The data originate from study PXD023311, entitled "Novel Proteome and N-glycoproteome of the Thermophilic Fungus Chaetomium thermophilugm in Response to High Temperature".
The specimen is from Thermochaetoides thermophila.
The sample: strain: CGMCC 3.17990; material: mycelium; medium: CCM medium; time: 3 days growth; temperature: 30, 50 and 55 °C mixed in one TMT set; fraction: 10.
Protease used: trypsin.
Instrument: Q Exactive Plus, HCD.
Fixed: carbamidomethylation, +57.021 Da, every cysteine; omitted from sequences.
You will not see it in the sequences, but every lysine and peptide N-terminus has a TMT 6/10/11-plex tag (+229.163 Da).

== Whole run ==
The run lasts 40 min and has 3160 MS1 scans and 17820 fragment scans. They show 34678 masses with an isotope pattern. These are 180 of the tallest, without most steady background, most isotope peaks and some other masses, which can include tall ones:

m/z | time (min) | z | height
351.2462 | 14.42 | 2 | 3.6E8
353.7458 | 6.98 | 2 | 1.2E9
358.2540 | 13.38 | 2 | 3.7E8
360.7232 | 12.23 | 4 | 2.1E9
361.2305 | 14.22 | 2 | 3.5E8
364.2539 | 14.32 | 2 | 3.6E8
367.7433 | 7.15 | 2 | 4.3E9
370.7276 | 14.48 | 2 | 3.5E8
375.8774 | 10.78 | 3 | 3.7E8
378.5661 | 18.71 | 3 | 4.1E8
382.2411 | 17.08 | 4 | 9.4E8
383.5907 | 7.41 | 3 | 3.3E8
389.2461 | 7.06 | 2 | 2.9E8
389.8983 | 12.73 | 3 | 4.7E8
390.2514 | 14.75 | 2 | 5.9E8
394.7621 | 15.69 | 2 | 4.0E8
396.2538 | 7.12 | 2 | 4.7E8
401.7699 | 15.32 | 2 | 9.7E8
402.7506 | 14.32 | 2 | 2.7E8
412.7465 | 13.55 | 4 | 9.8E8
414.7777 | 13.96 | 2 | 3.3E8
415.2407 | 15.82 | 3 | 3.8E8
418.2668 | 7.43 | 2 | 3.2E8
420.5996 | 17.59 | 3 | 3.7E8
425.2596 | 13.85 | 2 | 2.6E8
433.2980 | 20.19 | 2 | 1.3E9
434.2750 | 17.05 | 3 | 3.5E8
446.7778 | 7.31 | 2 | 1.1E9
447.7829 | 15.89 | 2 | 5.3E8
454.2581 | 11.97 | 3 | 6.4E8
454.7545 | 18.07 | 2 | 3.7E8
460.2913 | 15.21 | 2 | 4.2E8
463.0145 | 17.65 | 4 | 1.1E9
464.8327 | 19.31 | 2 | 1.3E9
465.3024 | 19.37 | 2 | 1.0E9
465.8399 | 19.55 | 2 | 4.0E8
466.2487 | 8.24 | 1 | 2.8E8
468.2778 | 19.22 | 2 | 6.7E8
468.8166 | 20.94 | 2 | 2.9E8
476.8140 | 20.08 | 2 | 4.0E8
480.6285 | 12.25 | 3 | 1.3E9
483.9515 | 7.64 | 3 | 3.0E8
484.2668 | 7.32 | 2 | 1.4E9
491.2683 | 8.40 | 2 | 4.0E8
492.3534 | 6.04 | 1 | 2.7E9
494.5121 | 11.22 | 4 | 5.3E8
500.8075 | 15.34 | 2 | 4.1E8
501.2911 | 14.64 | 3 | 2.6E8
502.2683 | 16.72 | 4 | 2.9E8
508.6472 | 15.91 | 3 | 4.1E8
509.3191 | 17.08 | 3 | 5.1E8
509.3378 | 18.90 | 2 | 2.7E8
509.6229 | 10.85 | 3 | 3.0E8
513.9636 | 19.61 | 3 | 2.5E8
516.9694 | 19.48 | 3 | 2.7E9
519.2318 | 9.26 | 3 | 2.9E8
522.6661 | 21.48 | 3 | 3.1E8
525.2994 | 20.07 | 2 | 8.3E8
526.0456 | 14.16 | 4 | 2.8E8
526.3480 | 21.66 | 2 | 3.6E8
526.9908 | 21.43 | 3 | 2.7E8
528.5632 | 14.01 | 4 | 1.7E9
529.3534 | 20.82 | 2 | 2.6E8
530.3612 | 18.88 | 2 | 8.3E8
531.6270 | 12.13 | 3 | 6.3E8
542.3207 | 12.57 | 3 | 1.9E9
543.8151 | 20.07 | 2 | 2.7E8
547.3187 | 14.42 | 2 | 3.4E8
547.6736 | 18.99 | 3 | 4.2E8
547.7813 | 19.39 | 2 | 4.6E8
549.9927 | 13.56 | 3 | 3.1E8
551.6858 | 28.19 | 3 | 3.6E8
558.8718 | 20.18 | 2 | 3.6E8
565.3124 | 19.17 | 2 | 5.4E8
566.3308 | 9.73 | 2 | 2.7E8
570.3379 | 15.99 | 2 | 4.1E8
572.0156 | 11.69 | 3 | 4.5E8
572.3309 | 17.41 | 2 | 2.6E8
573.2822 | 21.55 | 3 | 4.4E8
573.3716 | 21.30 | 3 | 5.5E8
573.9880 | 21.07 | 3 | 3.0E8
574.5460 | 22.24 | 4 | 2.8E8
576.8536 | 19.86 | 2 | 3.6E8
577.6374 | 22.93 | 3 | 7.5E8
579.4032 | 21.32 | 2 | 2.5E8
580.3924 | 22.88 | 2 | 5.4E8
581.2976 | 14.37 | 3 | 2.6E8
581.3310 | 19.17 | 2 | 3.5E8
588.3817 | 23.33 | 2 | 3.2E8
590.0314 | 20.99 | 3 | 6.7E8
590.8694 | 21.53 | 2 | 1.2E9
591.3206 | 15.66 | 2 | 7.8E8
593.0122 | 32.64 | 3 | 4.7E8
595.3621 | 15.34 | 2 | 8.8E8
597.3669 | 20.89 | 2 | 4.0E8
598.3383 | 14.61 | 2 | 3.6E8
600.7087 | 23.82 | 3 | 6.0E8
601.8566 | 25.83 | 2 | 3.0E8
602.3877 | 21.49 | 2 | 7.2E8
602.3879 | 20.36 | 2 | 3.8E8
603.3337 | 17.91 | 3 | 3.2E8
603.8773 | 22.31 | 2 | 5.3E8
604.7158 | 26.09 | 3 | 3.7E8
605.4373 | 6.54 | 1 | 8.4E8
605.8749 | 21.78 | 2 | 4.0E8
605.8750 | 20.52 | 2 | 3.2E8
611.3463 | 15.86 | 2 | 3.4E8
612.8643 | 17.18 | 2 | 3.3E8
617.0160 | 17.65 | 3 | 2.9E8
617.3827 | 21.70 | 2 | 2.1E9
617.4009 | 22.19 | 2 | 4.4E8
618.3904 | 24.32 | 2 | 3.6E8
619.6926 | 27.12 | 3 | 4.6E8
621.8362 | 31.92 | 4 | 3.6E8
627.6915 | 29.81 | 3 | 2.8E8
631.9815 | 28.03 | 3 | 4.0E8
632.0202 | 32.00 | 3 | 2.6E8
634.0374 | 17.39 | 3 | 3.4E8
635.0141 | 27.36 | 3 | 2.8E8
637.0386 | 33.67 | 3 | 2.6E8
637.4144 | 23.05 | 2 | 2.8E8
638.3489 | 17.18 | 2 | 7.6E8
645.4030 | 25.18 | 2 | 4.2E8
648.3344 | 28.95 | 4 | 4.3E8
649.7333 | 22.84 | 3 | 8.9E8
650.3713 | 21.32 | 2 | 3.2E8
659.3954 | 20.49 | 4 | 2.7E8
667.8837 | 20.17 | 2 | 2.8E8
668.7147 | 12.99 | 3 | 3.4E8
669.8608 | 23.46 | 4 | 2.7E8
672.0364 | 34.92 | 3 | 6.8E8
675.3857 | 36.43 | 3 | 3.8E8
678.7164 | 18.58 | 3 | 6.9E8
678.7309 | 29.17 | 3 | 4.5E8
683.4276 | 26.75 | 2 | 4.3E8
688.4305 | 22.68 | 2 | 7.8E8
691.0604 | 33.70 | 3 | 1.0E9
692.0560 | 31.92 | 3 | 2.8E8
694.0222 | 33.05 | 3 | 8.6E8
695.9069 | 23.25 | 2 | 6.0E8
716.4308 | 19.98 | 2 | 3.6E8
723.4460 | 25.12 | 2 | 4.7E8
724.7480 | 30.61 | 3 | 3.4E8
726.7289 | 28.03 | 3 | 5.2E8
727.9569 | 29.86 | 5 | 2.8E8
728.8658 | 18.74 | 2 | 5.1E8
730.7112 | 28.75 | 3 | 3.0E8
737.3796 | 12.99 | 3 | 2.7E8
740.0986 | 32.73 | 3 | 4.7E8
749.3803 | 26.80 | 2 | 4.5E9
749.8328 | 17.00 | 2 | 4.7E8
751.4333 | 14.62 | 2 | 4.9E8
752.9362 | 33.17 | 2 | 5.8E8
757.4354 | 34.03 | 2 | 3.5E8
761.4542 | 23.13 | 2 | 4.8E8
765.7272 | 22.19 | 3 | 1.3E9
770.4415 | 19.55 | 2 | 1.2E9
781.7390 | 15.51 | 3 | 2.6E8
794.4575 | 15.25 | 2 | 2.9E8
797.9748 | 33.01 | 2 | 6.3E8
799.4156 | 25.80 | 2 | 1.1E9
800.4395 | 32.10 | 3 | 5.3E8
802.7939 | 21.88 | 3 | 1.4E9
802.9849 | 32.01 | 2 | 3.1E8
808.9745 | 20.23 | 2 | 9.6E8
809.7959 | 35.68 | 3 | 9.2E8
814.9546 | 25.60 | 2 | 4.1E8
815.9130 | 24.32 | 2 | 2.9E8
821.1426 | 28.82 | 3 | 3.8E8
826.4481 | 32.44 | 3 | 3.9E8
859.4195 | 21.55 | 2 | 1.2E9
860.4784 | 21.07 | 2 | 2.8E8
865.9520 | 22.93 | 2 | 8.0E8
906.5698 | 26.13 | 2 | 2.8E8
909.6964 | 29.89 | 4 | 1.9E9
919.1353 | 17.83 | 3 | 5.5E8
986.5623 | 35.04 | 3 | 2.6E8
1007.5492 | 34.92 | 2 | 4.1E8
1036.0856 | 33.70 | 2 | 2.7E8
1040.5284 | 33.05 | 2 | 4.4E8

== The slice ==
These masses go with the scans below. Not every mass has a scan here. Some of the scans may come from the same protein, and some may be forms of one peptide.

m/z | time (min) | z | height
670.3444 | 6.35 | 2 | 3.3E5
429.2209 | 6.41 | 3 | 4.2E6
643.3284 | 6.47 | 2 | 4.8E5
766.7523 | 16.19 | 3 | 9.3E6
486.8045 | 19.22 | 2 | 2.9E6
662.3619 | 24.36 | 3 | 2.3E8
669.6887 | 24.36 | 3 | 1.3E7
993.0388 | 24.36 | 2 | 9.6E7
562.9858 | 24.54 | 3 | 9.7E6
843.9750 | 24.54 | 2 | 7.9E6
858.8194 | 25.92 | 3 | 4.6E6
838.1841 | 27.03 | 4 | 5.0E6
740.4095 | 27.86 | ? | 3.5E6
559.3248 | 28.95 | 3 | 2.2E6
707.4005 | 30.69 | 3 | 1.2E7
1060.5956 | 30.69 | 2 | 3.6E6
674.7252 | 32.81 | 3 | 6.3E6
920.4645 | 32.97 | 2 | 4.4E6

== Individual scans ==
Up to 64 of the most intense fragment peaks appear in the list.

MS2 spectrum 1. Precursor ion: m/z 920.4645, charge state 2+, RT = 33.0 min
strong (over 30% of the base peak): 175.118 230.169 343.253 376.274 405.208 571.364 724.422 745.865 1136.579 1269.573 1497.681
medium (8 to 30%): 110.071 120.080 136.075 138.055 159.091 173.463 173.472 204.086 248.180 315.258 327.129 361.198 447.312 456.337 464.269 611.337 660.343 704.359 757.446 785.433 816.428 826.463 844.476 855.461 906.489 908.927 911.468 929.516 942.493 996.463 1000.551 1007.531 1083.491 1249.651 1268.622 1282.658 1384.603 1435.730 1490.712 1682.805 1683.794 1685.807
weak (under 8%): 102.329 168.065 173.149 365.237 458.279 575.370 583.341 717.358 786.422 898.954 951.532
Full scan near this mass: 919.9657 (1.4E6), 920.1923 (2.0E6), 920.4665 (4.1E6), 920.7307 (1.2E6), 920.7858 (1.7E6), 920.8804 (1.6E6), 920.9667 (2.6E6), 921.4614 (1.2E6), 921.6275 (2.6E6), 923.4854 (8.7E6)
Top candidate: ILDWSYEIADTER
Estimated probability: 99%
Explained peaks: 175.118 = y1+ +R, 405.208 = y3+ +TE, 704.359 = y6+ +IAD, 996.463 = y8+ +YE, 1083.491 = y9+ +S, 1269.573 = y10+ +W, 1384.603 = y11+ +D, 1497.681 = y12+ +L, 343.253 = b1+ +I, 456.337 = b2+ +L, 571.364 = b3+ +D, 757.446 = b4+ +W, 844.476 = b5+ +S, 1007.531 = b6+ +Y, 1136.579 = b7+ +E, 1249.651 = b8+ +I, 1435.730 = b10+ +AD, 826.463 = b5-H2O+, 315.258 = a1+, 911.468 = parent-H2O++, 136.075 = immonium Y, 159.091 = immonium W, 230.169 = cleaved tag

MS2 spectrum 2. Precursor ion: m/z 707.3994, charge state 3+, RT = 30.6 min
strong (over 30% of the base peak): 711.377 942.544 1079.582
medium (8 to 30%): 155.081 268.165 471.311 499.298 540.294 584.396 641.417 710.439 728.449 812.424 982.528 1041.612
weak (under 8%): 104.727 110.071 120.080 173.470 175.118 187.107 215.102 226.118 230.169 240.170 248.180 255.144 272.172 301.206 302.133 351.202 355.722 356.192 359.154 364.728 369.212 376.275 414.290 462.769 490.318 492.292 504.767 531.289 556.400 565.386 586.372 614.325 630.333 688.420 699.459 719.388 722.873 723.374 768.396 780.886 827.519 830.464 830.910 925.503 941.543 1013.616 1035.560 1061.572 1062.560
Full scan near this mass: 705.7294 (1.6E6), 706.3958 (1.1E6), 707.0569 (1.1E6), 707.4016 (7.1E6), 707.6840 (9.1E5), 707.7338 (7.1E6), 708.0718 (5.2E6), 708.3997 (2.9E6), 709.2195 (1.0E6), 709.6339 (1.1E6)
Top candidate: ALGIGSVDVPGLTPDNLPR
Estimated probability: 99%
Explained peaks: 175.118 = y1+ +R, 272.172 = y2+ +P, 499.298 = y4+ +NL, 614.325 = y5+ +D, 711.377 = y6+ +P, 356.192 = y6++, 812.424 = y7+ +T, 925.503 = y8+ +L, 982.528 = y9+ +G, 1079.582 = y10+ +P, 540.294 = y10++, 301.206 = b1+ +A, 414.290 = b2+ +L, 471.311 = b3+ +G, 584.396 = b4+ +I, 641.417 = b5+ +G, 728.449 = b6+ +S, 827.519 = b7+ +V, 942.544 = b8+ +D, 1041.612 = b9+ +V, 255.144 = y2-NH3+, 1061.572 = y10-H2O+, 1062.560 = y10-NH3+, 531.289 = y10-H2O++, 710.439 = b6-H2O+, 556.400 = a4+, 1013.616 = a9+, 155.081 = int(PG), 187.107 = int(SV), 215.102 = int(VD), 268.165 = int(PGL), 302.133 = int(SVD), 359.154 = int(GSVD), 369.212 = int(PGLT), 230.169 = cleaved tag

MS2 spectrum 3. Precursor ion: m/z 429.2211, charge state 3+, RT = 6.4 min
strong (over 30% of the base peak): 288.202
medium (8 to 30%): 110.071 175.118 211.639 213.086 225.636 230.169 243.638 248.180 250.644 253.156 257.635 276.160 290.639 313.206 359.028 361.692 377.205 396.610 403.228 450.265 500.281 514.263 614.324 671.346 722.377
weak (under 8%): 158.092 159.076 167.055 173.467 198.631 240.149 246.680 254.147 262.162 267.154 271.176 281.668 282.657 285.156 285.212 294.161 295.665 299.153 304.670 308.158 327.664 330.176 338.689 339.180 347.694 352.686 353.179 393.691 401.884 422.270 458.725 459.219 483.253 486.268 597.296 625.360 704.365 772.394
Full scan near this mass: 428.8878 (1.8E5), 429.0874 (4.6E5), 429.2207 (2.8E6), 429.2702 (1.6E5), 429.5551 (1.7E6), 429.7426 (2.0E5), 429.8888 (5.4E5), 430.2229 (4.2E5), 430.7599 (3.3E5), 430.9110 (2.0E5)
Top candidate: M[Oxidation]HTGNPDLR
Estimated probability: 99%
Explained peaks: 175.118 = y1+ +R, 288.202 = y2+ +L, 403.228 = y3+ +D, 500.281 = y4+ +P, 250.644 = y4++, 614.324 = y5+ +N, 671.346 = y6+ +G, 772.394 = y7+ +T, 377.205 = b1+ +M[Oxidation], 514.263 = b2+ +H, 257.635 = b2++, 308.158 = b3++ +T, 393.691 = b5++ +GN, 158.092 = y1-NH3+, 271.176 = y2-NH3+, 483.253 = y4-NH3+, 450.265 = b2-CH4SO+, 597.296 = b3-H2O+, 299.153 = b3-H2O++, 327.664 = b4-H2O++, 722.377 = b5-CH4SO+, 486.268 = a2+, 159.076 = int(TG), 213.086 = int(PD), 110.071 = immonium H, 230.169 = cleaved tag

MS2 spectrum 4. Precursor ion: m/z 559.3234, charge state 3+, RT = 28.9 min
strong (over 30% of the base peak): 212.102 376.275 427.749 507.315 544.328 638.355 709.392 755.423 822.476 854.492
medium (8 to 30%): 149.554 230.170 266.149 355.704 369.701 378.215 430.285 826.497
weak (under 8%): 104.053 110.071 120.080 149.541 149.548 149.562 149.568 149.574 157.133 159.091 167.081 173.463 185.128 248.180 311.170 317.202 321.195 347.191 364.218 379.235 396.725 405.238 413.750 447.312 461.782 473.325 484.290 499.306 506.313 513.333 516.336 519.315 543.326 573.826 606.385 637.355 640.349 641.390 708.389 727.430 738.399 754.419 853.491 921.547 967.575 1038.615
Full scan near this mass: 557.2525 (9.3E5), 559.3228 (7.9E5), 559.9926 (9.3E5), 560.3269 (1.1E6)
Top candidate: SLNPNVIAMMK
Estimated probability: 99%
Explained peaks: 376.275 = y1+ +K, 507.315 = y2+ +M, 638.355 = y3+ +M, 709.392 = y4+ +A, 822.476 = y5+ +I, 921.547 = y6+ +V, 378.215 = y8+++ +PN, 317.202 = b1+ +S, 430.285 = b2+ +L, 544.328 = b3+ +N, 755.423 = b5+ +PN, 854.492 = b6+ +V, 967.575 = b7+ +I, 1038.615 = b8+ +A, 311.170 = y3-NH3++, 738.399 = b5-NH3+, 516.336 = a3+, 727.430 = a5+, 826.497 = a6+, 157.133 = int(IA-CO), 185.128 = int(IA), 212.102 = int(NP), 104.053 = immonium M, 230.170 = cleaved tag

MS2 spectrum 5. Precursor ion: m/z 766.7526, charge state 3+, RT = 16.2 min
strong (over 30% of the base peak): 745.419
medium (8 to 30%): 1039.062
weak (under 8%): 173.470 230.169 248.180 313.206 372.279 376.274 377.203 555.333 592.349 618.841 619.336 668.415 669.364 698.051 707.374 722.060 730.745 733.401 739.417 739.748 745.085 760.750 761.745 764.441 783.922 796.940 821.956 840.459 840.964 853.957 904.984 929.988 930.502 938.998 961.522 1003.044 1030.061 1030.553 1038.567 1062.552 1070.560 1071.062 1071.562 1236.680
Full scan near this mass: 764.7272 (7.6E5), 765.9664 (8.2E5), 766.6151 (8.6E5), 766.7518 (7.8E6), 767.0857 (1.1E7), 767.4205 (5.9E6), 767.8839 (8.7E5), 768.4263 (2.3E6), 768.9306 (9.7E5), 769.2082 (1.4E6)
Top candidate: M[Oxidation]LEITQTGKDDSEK
Estimated probability: 99%
Explained peaks: 376.274 = y1+ +K, 592.349 = y3+ +SE, 707.374 = y4+ +D, 1236.680 = y7+ +GKD, 618.841 = y7++, 669.364 = y8++ +T, 733.401 = y9++ +Q, 783.922 = y10++ +T, 840.459 = y11++ +I, 904.984 = y12++ +E, 377.203 = b1+ +M[Oxidation], 619.336 = b3+ +LE, 961.522 = b6+ +ITQ, 1062.552 = b7+ +T, 853.957 = b11++, 555.333 = b3-CH4SO+, 668.415 = b4-CH4SO+, 745.419 = parent-CH4SO+++, 760.750 = parent-H2O+++, 230.169 = cleaved tag, 840.964 = y11++ isotope

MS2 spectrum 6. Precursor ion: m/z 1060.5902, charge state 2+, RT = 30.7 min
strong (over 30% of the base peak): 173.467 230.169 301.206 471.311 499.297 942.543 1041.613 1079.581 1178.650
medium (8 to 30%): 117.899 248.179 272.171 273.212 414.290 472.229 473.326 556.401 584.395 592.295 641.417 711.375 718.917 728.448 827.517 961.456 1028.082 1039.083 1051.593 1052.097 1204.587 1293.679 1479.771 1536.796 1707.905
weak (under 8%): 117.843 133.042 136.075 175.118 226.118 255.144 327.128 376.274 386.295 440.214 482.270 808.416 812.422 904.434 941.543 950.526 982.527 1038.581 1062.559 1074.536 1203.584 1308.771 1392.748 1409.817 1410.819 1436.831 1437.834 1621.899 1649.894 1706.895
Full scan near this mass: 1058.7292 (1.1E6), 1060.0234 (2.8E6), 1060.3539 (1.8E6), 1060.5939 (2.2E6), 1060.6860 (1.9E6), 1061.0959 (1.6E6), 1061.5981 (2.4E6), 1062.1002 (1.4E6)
The same neutral mass as scan 2, at another charge and at about the same time. Shared peaks include scan 2's b9+, y1+, y2+, y4+, y6+, y7+, y9+ and y10+.
Top candidate: ALGIGSVDVPGLTPDNLPR
Estimated probability: 90%
Explained peaks: 175.118 = y1+ +R, 272.171 = y2+ +P, 499.297 = y4+ +NL, 711.375 = y6+ +PD, 812.422 = y7+ +T, 982.527 = y9+ +GL, 1079.581 = y10+ +P, 1178.650 = y11+ +V, 1293.679 = y12+ +D, 1392.748 = y13+ +V, 1479.771 = y14+ +S, 1536.796 = y15+ +G, 1649.894 = y16+ +I, 1706.895 = y17+ +G, 301.206 = b1+ +A, 414.290 = b2+ +L, 471.311 = b3+ +G, 584.395 = b4+ +I, 641.417 = b5+ +G, 728.448 = b6+ +S, 827.517 = b7+ +V, 942.543 = b8+ +D, 1041.613 = b9+ +V, 1308.771 = b12+ +PGL, 1409.817 = b13+ +T, 1621.899 = b15+ +PD, 255.144 = y2-NH3+, 482.270 = y4-NH3+, 1062.559 = y10-NH3+, 273.212 = a1+, 386.295 = a2+, 556.401 = a4+, 1051.593 = parent-H2O++, 327.128 = int(PDN), 440.214 = int(PDNL), 230.169 = cleaved tag, 1052.097 = parent-H2O++ isotope, 1410.819 = b13+ isotope, 1707.905 = y17+ isotope

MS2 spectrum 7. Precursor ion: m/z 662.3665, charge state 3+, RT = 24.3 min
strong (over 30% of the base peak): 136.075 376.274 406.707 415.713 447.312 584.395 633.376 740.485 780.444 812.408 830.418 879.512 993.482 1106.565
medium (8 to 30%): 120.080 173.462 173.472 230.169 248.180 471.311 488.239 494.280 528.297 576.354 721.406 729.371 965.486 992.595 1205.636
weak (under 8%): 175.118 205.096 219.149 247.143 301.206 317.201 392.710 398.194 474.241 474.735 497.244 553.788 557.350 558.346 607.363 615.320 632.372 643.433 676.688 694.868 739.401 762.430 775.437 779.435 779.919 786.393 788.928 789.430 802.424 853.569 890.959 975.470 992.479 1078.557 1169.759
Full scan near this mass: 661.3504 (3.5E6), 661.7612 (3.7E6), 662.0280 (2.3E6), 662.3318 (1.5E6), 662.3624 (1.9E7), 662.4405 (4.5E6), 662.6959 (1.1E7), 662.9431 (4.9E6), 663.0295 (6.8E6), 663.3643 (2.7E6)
Top candidate: SPNSNTYIVFGEAK
Estimated probability: 90%
Explained peaks: 376.274 = y1+ +K, 447.312 = y2+ +A, 576.354 = y3+ +E, 633.376 = y4+ +G, 780.444 = y5+ +F, 879.512 = y6+ +V, 992.595 = y7+ +I, 317.201 = b1+ +S, 528.297 = b3+ +PN, 729.371 = b5+ +SN, 830.418 = b6+ +T, 993.482 = b7+ +Y, 1106.565 = b8+ +I, 1205.636 = b9+ +V, 558.346 = y3-H2O+, 762.430 = y5-H2O+, 812.408 = b6-H2O+, 975.470 = b7-H2O+, 802.424 = a6+, 965.486 = a7+, 205.096 = int(FG), 219.149 = int(VF-CO), 247.143 = int(VF), 120.080 = immonium F, 136.075 = immonium Y, 230.169 = cleaved tag

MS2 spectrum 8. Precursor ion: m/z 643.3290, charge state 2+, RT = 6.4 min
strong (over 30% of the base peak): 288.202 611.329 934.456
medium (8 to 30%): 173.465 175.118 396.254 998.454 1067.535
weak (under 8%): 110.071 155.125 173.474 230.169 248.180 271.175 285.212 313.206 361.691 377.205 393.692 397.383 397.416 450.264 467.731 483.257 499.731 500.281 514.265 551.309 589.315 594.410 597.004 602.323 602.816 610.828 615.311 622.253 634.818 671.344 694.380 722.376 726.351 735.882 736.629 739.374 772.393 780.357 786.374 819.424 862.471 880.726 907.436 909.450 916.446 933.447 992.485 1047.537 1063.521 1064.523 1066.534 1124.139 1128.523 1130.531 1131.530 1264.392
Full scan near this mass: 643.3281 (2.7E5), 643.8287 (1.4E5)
Same neutral mass as scan 3, at another charge and at about the same time. Shared peaks include scan 3's b1+, b2+, b5++, y1+, y2+, y4+, y6+ and y7+.
Top candidate: M[Oxidation]HTGNPDLR
Estimated probability: 99%
Explained peaks: 175.118 = y1+ +R, 288.202 = y2+ +L, 500.281 = y4+ +PD, 671.344 = y6+ +GN, 772.393 = y7+ +T, 909.450 = y8+ +H, 377.205 = b1+ +M[Oxidation], 514.265 = b2+ +H, 615.311 = b3+ +T, 786.374 = b5+ +GN, 393.692 = b5++, 998.454 = b7+ +PD, 499.731 = b7++, 271.175 = y2-NH3+, 483.257 = y4-NH3+, 450.264 = b2-CH4SO+, 551.309 = b3-CH4SO+, 722.376 = b5-CH4SO+, 819.424 = b6-CH4SO+, 934.456 = b7-CH4SO+, 1047.537 = b8-CH4SO+, 611.329 = parent-CH4SO++, 634.818 = parent-NH3++, 110.071 = immonium H, 230.169 = cleaved tag

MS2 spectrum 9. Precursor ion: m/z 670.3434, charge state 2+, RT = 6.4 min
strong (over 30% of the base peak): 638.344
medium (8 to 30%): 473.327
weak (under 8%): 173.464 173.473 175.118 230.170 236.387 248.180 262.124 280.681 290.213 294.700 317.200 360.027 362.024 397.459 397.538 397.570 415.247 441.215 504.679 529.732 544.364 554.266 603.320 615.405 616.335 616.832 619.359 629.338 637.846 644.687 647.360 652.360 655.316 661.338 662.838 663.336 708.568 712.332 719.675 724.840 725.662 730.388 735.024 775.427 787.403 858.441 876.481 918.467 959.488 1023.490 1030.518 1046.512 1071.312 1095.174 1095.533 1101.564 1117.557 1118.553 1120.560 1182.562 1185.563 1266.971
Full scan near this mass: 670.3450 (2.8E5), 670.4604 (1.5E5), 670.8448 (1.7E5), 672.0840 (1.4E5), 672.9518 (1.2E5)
Top candidate: none found

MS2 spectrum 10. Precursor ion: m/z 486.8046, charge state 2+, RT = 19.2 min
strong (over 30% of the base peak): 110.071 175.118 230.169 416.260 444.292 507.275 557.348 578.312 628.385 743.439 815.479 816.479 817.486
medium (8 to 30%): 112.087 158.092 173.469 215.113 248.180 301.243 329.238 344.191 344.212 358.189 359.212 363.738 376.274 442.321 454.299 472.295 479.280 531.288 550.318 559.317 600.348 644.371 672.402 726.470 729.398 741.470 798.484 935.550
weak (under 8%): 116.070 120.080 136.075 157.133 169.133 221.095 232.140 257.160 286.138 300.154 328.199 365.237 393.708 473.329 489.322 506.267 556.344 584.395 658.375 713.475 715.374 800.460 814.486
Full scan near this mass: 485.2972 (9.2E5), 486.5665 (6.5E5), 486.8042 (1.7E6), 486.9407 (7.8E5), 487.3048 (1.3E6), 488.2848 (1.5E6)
Top candidate: VIDALGR
Estimated probability: 99%
Explained peaks: 175.118 = y1+ +R, 232.140 = y2+ +G, 416.260 = y4+ +AL, 531.288 = y5+ +D, 644.371 = y6+ +I, 329.238 = b1+ +V, 442.321 = b2+ +I, 557.348 = b3+ +D, 628.385 = b4+ +A, 741.470 = b5+ +L, 798.484 = b6+ +G, 158.092 = y1-NH3+, 215.113 = y2-NH3+, 328.199 = y3-NH3+, 301.243 = a1+, 713.475 = a5+, 300.154 = int(IDA), 112.087 = immonium R-NH3, 230.169 = cleaved tag

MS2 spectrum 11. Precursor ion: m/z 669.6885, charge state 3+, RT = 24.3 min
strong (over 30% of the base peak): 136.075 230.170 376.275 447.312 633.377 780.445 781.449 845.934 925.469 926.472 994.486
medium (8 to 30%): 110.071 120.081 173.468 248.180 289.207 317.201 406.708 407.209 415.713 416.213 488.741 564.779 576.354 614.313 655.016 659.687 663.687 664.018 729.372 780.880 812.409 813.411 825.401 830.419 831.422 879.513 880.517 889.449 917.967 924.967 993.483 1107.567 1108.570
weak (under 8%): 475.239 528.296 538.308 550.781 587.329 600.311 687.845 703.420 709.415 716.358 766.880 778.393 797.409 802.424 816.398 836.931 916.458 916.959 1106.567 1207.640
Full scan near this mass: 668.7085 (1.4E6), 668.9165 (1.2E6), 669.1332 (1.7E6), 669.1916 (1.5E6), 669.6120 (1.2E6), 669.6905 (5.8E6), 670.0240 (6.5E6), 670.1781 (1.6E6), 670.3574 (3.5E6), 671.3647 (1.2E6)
Top candidate: not identified

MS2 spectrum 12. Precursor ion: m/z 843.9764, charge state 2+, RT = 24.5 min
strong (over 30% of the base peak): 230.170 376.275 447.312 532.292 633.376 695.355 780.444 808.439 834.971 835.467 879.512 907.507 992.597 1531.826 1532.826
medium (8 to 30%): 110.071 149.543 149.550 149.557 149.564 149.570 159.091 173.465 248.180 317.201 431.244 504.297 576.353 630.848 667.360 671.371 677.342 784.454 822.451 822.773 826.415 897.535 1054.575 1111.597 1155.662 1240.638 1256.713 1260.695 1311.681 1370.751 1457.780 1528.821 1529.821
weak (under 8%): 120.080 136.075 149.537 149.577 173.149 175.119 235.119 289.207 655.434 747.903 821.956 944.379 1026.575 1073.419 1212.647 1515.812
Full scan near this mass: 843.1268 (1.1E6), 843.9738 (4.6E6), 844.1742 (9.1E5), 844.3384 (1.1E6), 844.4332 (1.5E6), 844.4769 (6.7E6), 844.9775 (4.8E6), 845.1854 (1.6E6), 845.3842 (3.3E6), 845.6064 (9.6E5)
Against scan 7, the neutral mass is about 298.14 Da lighter. Recurring here: that scan's b1+, y1+, y2+, y3+, y4+, y5+, y6+ and y7+. Shifted by that mass: scan 7's b6+ to 532.292 (b3+ here), b7+ to 695.355 (b4+ here), b8+ to 808.439 (b5+ here), b9+ to 907.507 (b6+ here).
Top candidate: SNTYIVFGEAK
Estimated probability: 99%
Explained peaks: 376.275 = y1+ +K, 447.312 = y2+ +A, 576.353 = y3+ +E, 633.376 = y4+ +G, 780.444 = y5+ +F, 879.512 = y6+ +V, 992.597 = y7+ +I, 1155.662 = y8+ +Y, 1256.713 = y9+ +T, 1370.751 = y10+ +N, 317.201 = b1+ +S, 431.244 = b2+ +N, 532.292 = b3+ +T, 695.355 = b4+ +Y, 808.439 = b5+ +I, 907.507 = b6+ +V, 1054.575 = b7+ +F, 1111.597 = b8+ +G, 1240.638 = b9+ +E, 1311.681 = b10+ +A, 677.342 = b4-H2O+, 289.207 = a1+, 504.297 = a3+, 667.360 = a4+, 1026.575 = a7+, 1212.647 = a9+, 834.971 = parent-H2O++, 835.467 = parent-NH3++, 120.080 = immonium F, 136.075 = immonium Y, 230.170 = cleaved tag

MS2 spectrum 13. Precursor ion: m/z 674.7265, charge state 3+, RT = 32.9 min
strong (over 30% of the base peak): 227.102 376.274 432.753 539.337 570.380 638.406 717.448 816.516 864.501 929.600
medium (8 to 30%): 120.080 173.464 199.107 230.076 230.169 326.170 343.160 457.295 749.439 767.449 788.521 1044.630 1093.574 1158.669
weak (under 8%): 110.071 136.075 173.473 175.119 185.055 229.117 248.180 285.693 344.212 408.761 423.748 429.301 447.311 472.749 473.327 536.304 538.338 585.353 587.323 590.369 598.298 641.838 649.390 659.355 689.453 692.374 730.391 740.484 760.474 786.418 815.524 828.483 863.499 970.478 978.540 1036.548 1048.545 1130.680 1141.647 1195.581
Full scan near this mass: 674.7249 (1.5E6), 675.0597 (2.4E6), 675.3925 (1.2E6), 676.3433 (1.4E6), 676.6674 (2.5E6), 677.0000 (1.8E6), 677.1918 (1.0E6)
Top candidate: NILFVIN[Deamidated]NPEVYK
Estimated probability: 98%
Explained peaks: 376.274 = y1+ +K, 539.337 = y2+ +Y, 638.406 = y3+ +V, 767.449 = y4+ +E, 864.501 = y5+ +P, 432.753 = y5++, 978.540 = y6+ +N, 1093.574 = y7+ +N[Deamidated], 344.212 = b1+ +N, 457.295 = b2+ +I, 570.380 = b3+ +L, 717.448 = b4+ +F, 816.516 = b5+ +V, 929.600 = b6+ +I, 1044.630 = b7+ +N[Deamidated], 1158.669 = b8+ +N, 749.439 = y4-H2O+, 423.748 = y5-H2O++, 1141.647 = b8-NH3+, 429.301 = a2+, 689.453 = a4+, 788.521 = a5+, 1130.680 = a8+, 199.107 = int(PE-CO), 227.102 = int(PE), 229.117 = int(IN[Deamidated]), 230.076 = int(N[Deamidated]N), 326.170 = int(PEV), 343.160 = int(IN[Deamidated]N), 120.080 = immonium F, 136.075 = immonium Y, 230.169 = cleaved tag

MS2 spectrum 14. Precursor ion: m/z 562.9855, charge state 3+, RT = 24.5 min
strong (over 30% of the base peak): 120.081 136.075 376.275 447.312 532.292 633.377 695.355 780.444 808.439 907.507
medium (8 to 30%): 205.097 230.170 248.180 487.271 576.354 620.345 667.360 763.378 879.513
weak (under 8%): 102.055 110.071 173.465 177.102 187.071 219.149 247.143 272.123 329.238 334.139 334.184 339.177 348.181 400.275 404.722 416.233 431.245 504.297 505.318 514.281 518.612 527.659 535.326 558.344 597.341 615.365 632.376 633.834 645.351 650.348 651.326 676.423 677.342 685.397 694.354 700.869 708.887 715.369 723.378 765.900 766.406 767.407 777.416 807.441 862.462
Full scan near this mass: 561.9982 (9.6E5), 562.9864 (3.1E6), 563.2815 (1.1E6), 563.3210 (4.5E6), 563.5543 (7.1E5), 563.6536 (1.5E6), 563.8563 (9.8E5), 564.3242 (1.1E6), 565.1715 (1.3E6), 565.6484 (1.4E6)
The same neutral mass as scan 12, at another charge and at about the same time. The peaks in common include scan 12's b5+, b6+, y1+, y2+, y3+, y4+, y5+ and y6+.
Top candidate: SNTYIVFGEAK
Estimated probability: 99%
Explained peaks: 376.275 = y1+ +K, 447.312 = y2+ +A, 576.354 = y3+ +E, 633.377 = y4+ +G, 780.444 = y5+ +F, 879.513 = y6+ +V, 431.245 = b2+ +SN, 532.292 = b3+ +T, 695.355 = b4+ +Y, 808.439 = b5+ +I, 907.507 = b6+ +V, 558.344 = y3-H2O+, 615.365 = y4-H2O+, 620.345 = y9-NH3++, 514.281 = b3-H2O+, 677.342 = b4-H2O+, 504.297 = a3+, 667.360 = a4+, 177.102 = int(FG-CO), 187.071 = int(GE), 205.097 = int(FG), 219.149 = int(VF-CO), 247.143 = int(VF), 334.139 = int(FGE), 102.055 = immonium E, 120.081 = immonium F, 136.075 = immonium Y, 230.170 = cleaved tag

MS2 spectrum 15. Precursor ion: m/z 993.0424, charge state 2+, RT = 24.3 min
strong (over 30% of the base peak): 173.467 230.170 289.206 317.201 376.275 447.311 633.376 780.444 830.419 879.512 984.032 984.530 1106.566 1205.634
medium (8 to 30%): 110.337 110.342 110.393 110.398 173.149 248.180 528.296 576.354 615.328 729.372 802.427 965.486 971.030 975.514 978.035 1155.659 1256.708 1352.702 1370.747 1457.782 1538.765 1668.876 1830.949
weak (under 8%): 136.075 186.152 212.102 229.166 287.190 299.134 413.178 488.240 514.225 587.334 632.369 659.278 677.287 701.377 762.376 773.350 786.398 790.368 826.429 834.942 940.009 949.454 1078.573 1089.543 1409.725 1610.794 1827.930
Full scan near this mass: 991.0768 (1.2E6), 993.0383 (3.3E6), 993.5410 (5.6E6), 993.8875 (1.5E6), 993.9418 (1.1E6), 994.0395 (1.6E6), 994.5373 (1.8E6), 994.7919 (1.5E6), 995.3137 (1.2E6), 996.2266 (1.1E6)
Same neutral mass as scan 7, in a different charge state and at about the same time. Shared peaks include scan 7's b8+, b9+, y1+, y2+, y3+, y4+, y5+ and y6+.
Top candidate: SPNSNTYIVFGEAK
Estimated probability: 99%
Explained peaks: 376.275 = y1+ +K, 447.311 = y2+ +A, 576.354 = y3+ +E, 633.376 = y4+ +G, 780.444 = y5+ +F, 879.512 = y6+ +V, 1155.659 = y8+ +YI, 1256.708 = y9+ +T, 1370.747 = y10+ +N, 1457.782 = y11+ +S, 1668.876 = y13+ +PN, 834.942 = y13++, 317.201 = b1+ +S, 528.296 = b3+ +PN, 615.328 = b4+ +S, 729.372 = b5+ +N, 830.419 = b6+ +T, 1106.566 = b8+ +YI, 1205.634 = b9+ +V, 1352.702 = b10+ +F, 1409.725 = b11+ +G, 1538.765 = b12+ +E, 826.429 = y13-NH3++, 1089.543 = b8-NH3+, 289.206 = a1+, 587.334 = a4+, 701.377 = a5+, 802.427 = a6+, 1078.573 = a8+, 984.032 = parent-H2O++, 984.530 = parent-NH3++, 212.102 = int(PN), 299.134 = int(PNS), 413.178 = int(PNSN), 514.225 = int(PNSNT), 677.287 = int(PNSNTY), 136.075 = immonium Y, 230.170 = cleaved tag

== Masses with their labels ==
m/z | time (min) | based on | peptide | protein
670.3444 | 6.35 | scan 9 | no label | -
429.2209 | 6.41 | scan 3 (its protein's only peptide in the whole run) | M[Oxidation]HTGNPDLR | Eliminates the production of nonsense-containing-like protein (G0SE91) (rests on one peptide)
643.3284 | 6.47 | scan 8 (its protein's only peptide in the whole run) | M[Oxidation]HTGNPDLR | Eliminates the production of nonsense-containing-like protein (G0SE91) (rests on one peptide)
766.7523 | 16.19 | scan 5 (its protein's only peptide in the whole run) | M[Oxidation]LEITQTGKDDSEK | Beta-hexosaminidase (G0SCL8) (rests on one peptide)
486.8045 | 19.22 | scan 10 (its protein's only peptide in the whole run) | VIDALGR | Uncharacterized protein (G0S5V1) (rests on one peptide)
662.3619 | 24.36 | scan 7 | SPNSNTYIVFGEAK | Nascent polypeptide-associated complex subunit alpha (G0S1Q9)
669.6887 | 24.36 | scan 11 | no label | -
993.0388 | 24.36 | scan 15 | SPNSNTYIVFGEAK | Nascent polypeptide-associated complex subunit alpha (G0S1Q9)
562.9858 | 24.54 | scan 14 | SNTYIVFGEAK | Nascent polypeptide-associated complex subunit alpha (G0S1Q9)
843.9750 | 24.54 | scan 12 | SNTYIVFGEAK | Nascent polypeptide-associated complex subunit alpha (G0S1Q9)
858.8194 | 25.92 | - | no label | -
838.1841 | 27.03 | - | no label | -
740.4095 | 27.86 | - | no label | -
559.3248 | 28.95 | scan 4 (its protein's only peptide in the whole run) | SLNPNVIAMMK | ribonuclease Z (G0S423) (rests on one peptide)
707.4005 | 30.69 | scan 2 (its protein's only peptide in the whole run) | ALGIGSVDVPGLTPDNLPR | Uncharacterized protein (G0SCD5) (rests on one peptide)
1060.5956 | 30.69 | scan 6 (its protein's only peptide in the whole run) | ALGIGSVDVPGLTPDNLPR | Uncharacterized protein (G0SCD5) (rests on one peptide)
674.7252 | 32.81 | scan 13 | NILFVIN[Deamidated]NPEVYK | Nascent polypeptide-associated complex subunit alpha (G0S1Q9)
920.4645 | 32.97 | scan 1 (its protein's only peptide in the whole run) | ILDWSYEIADTER | Uncharacterized protein (G0SAY8) (rests on one peptide)

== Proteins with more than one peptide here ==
- Scans 7, 12, 13, 14 and 15: 3 peptides of Nascent polypeptide-associated complex subunit alpha (CTHT_0014480, G0S1Q9, Chaetomium thermophilum). These scans cover residues 84-110 of its 202 residues.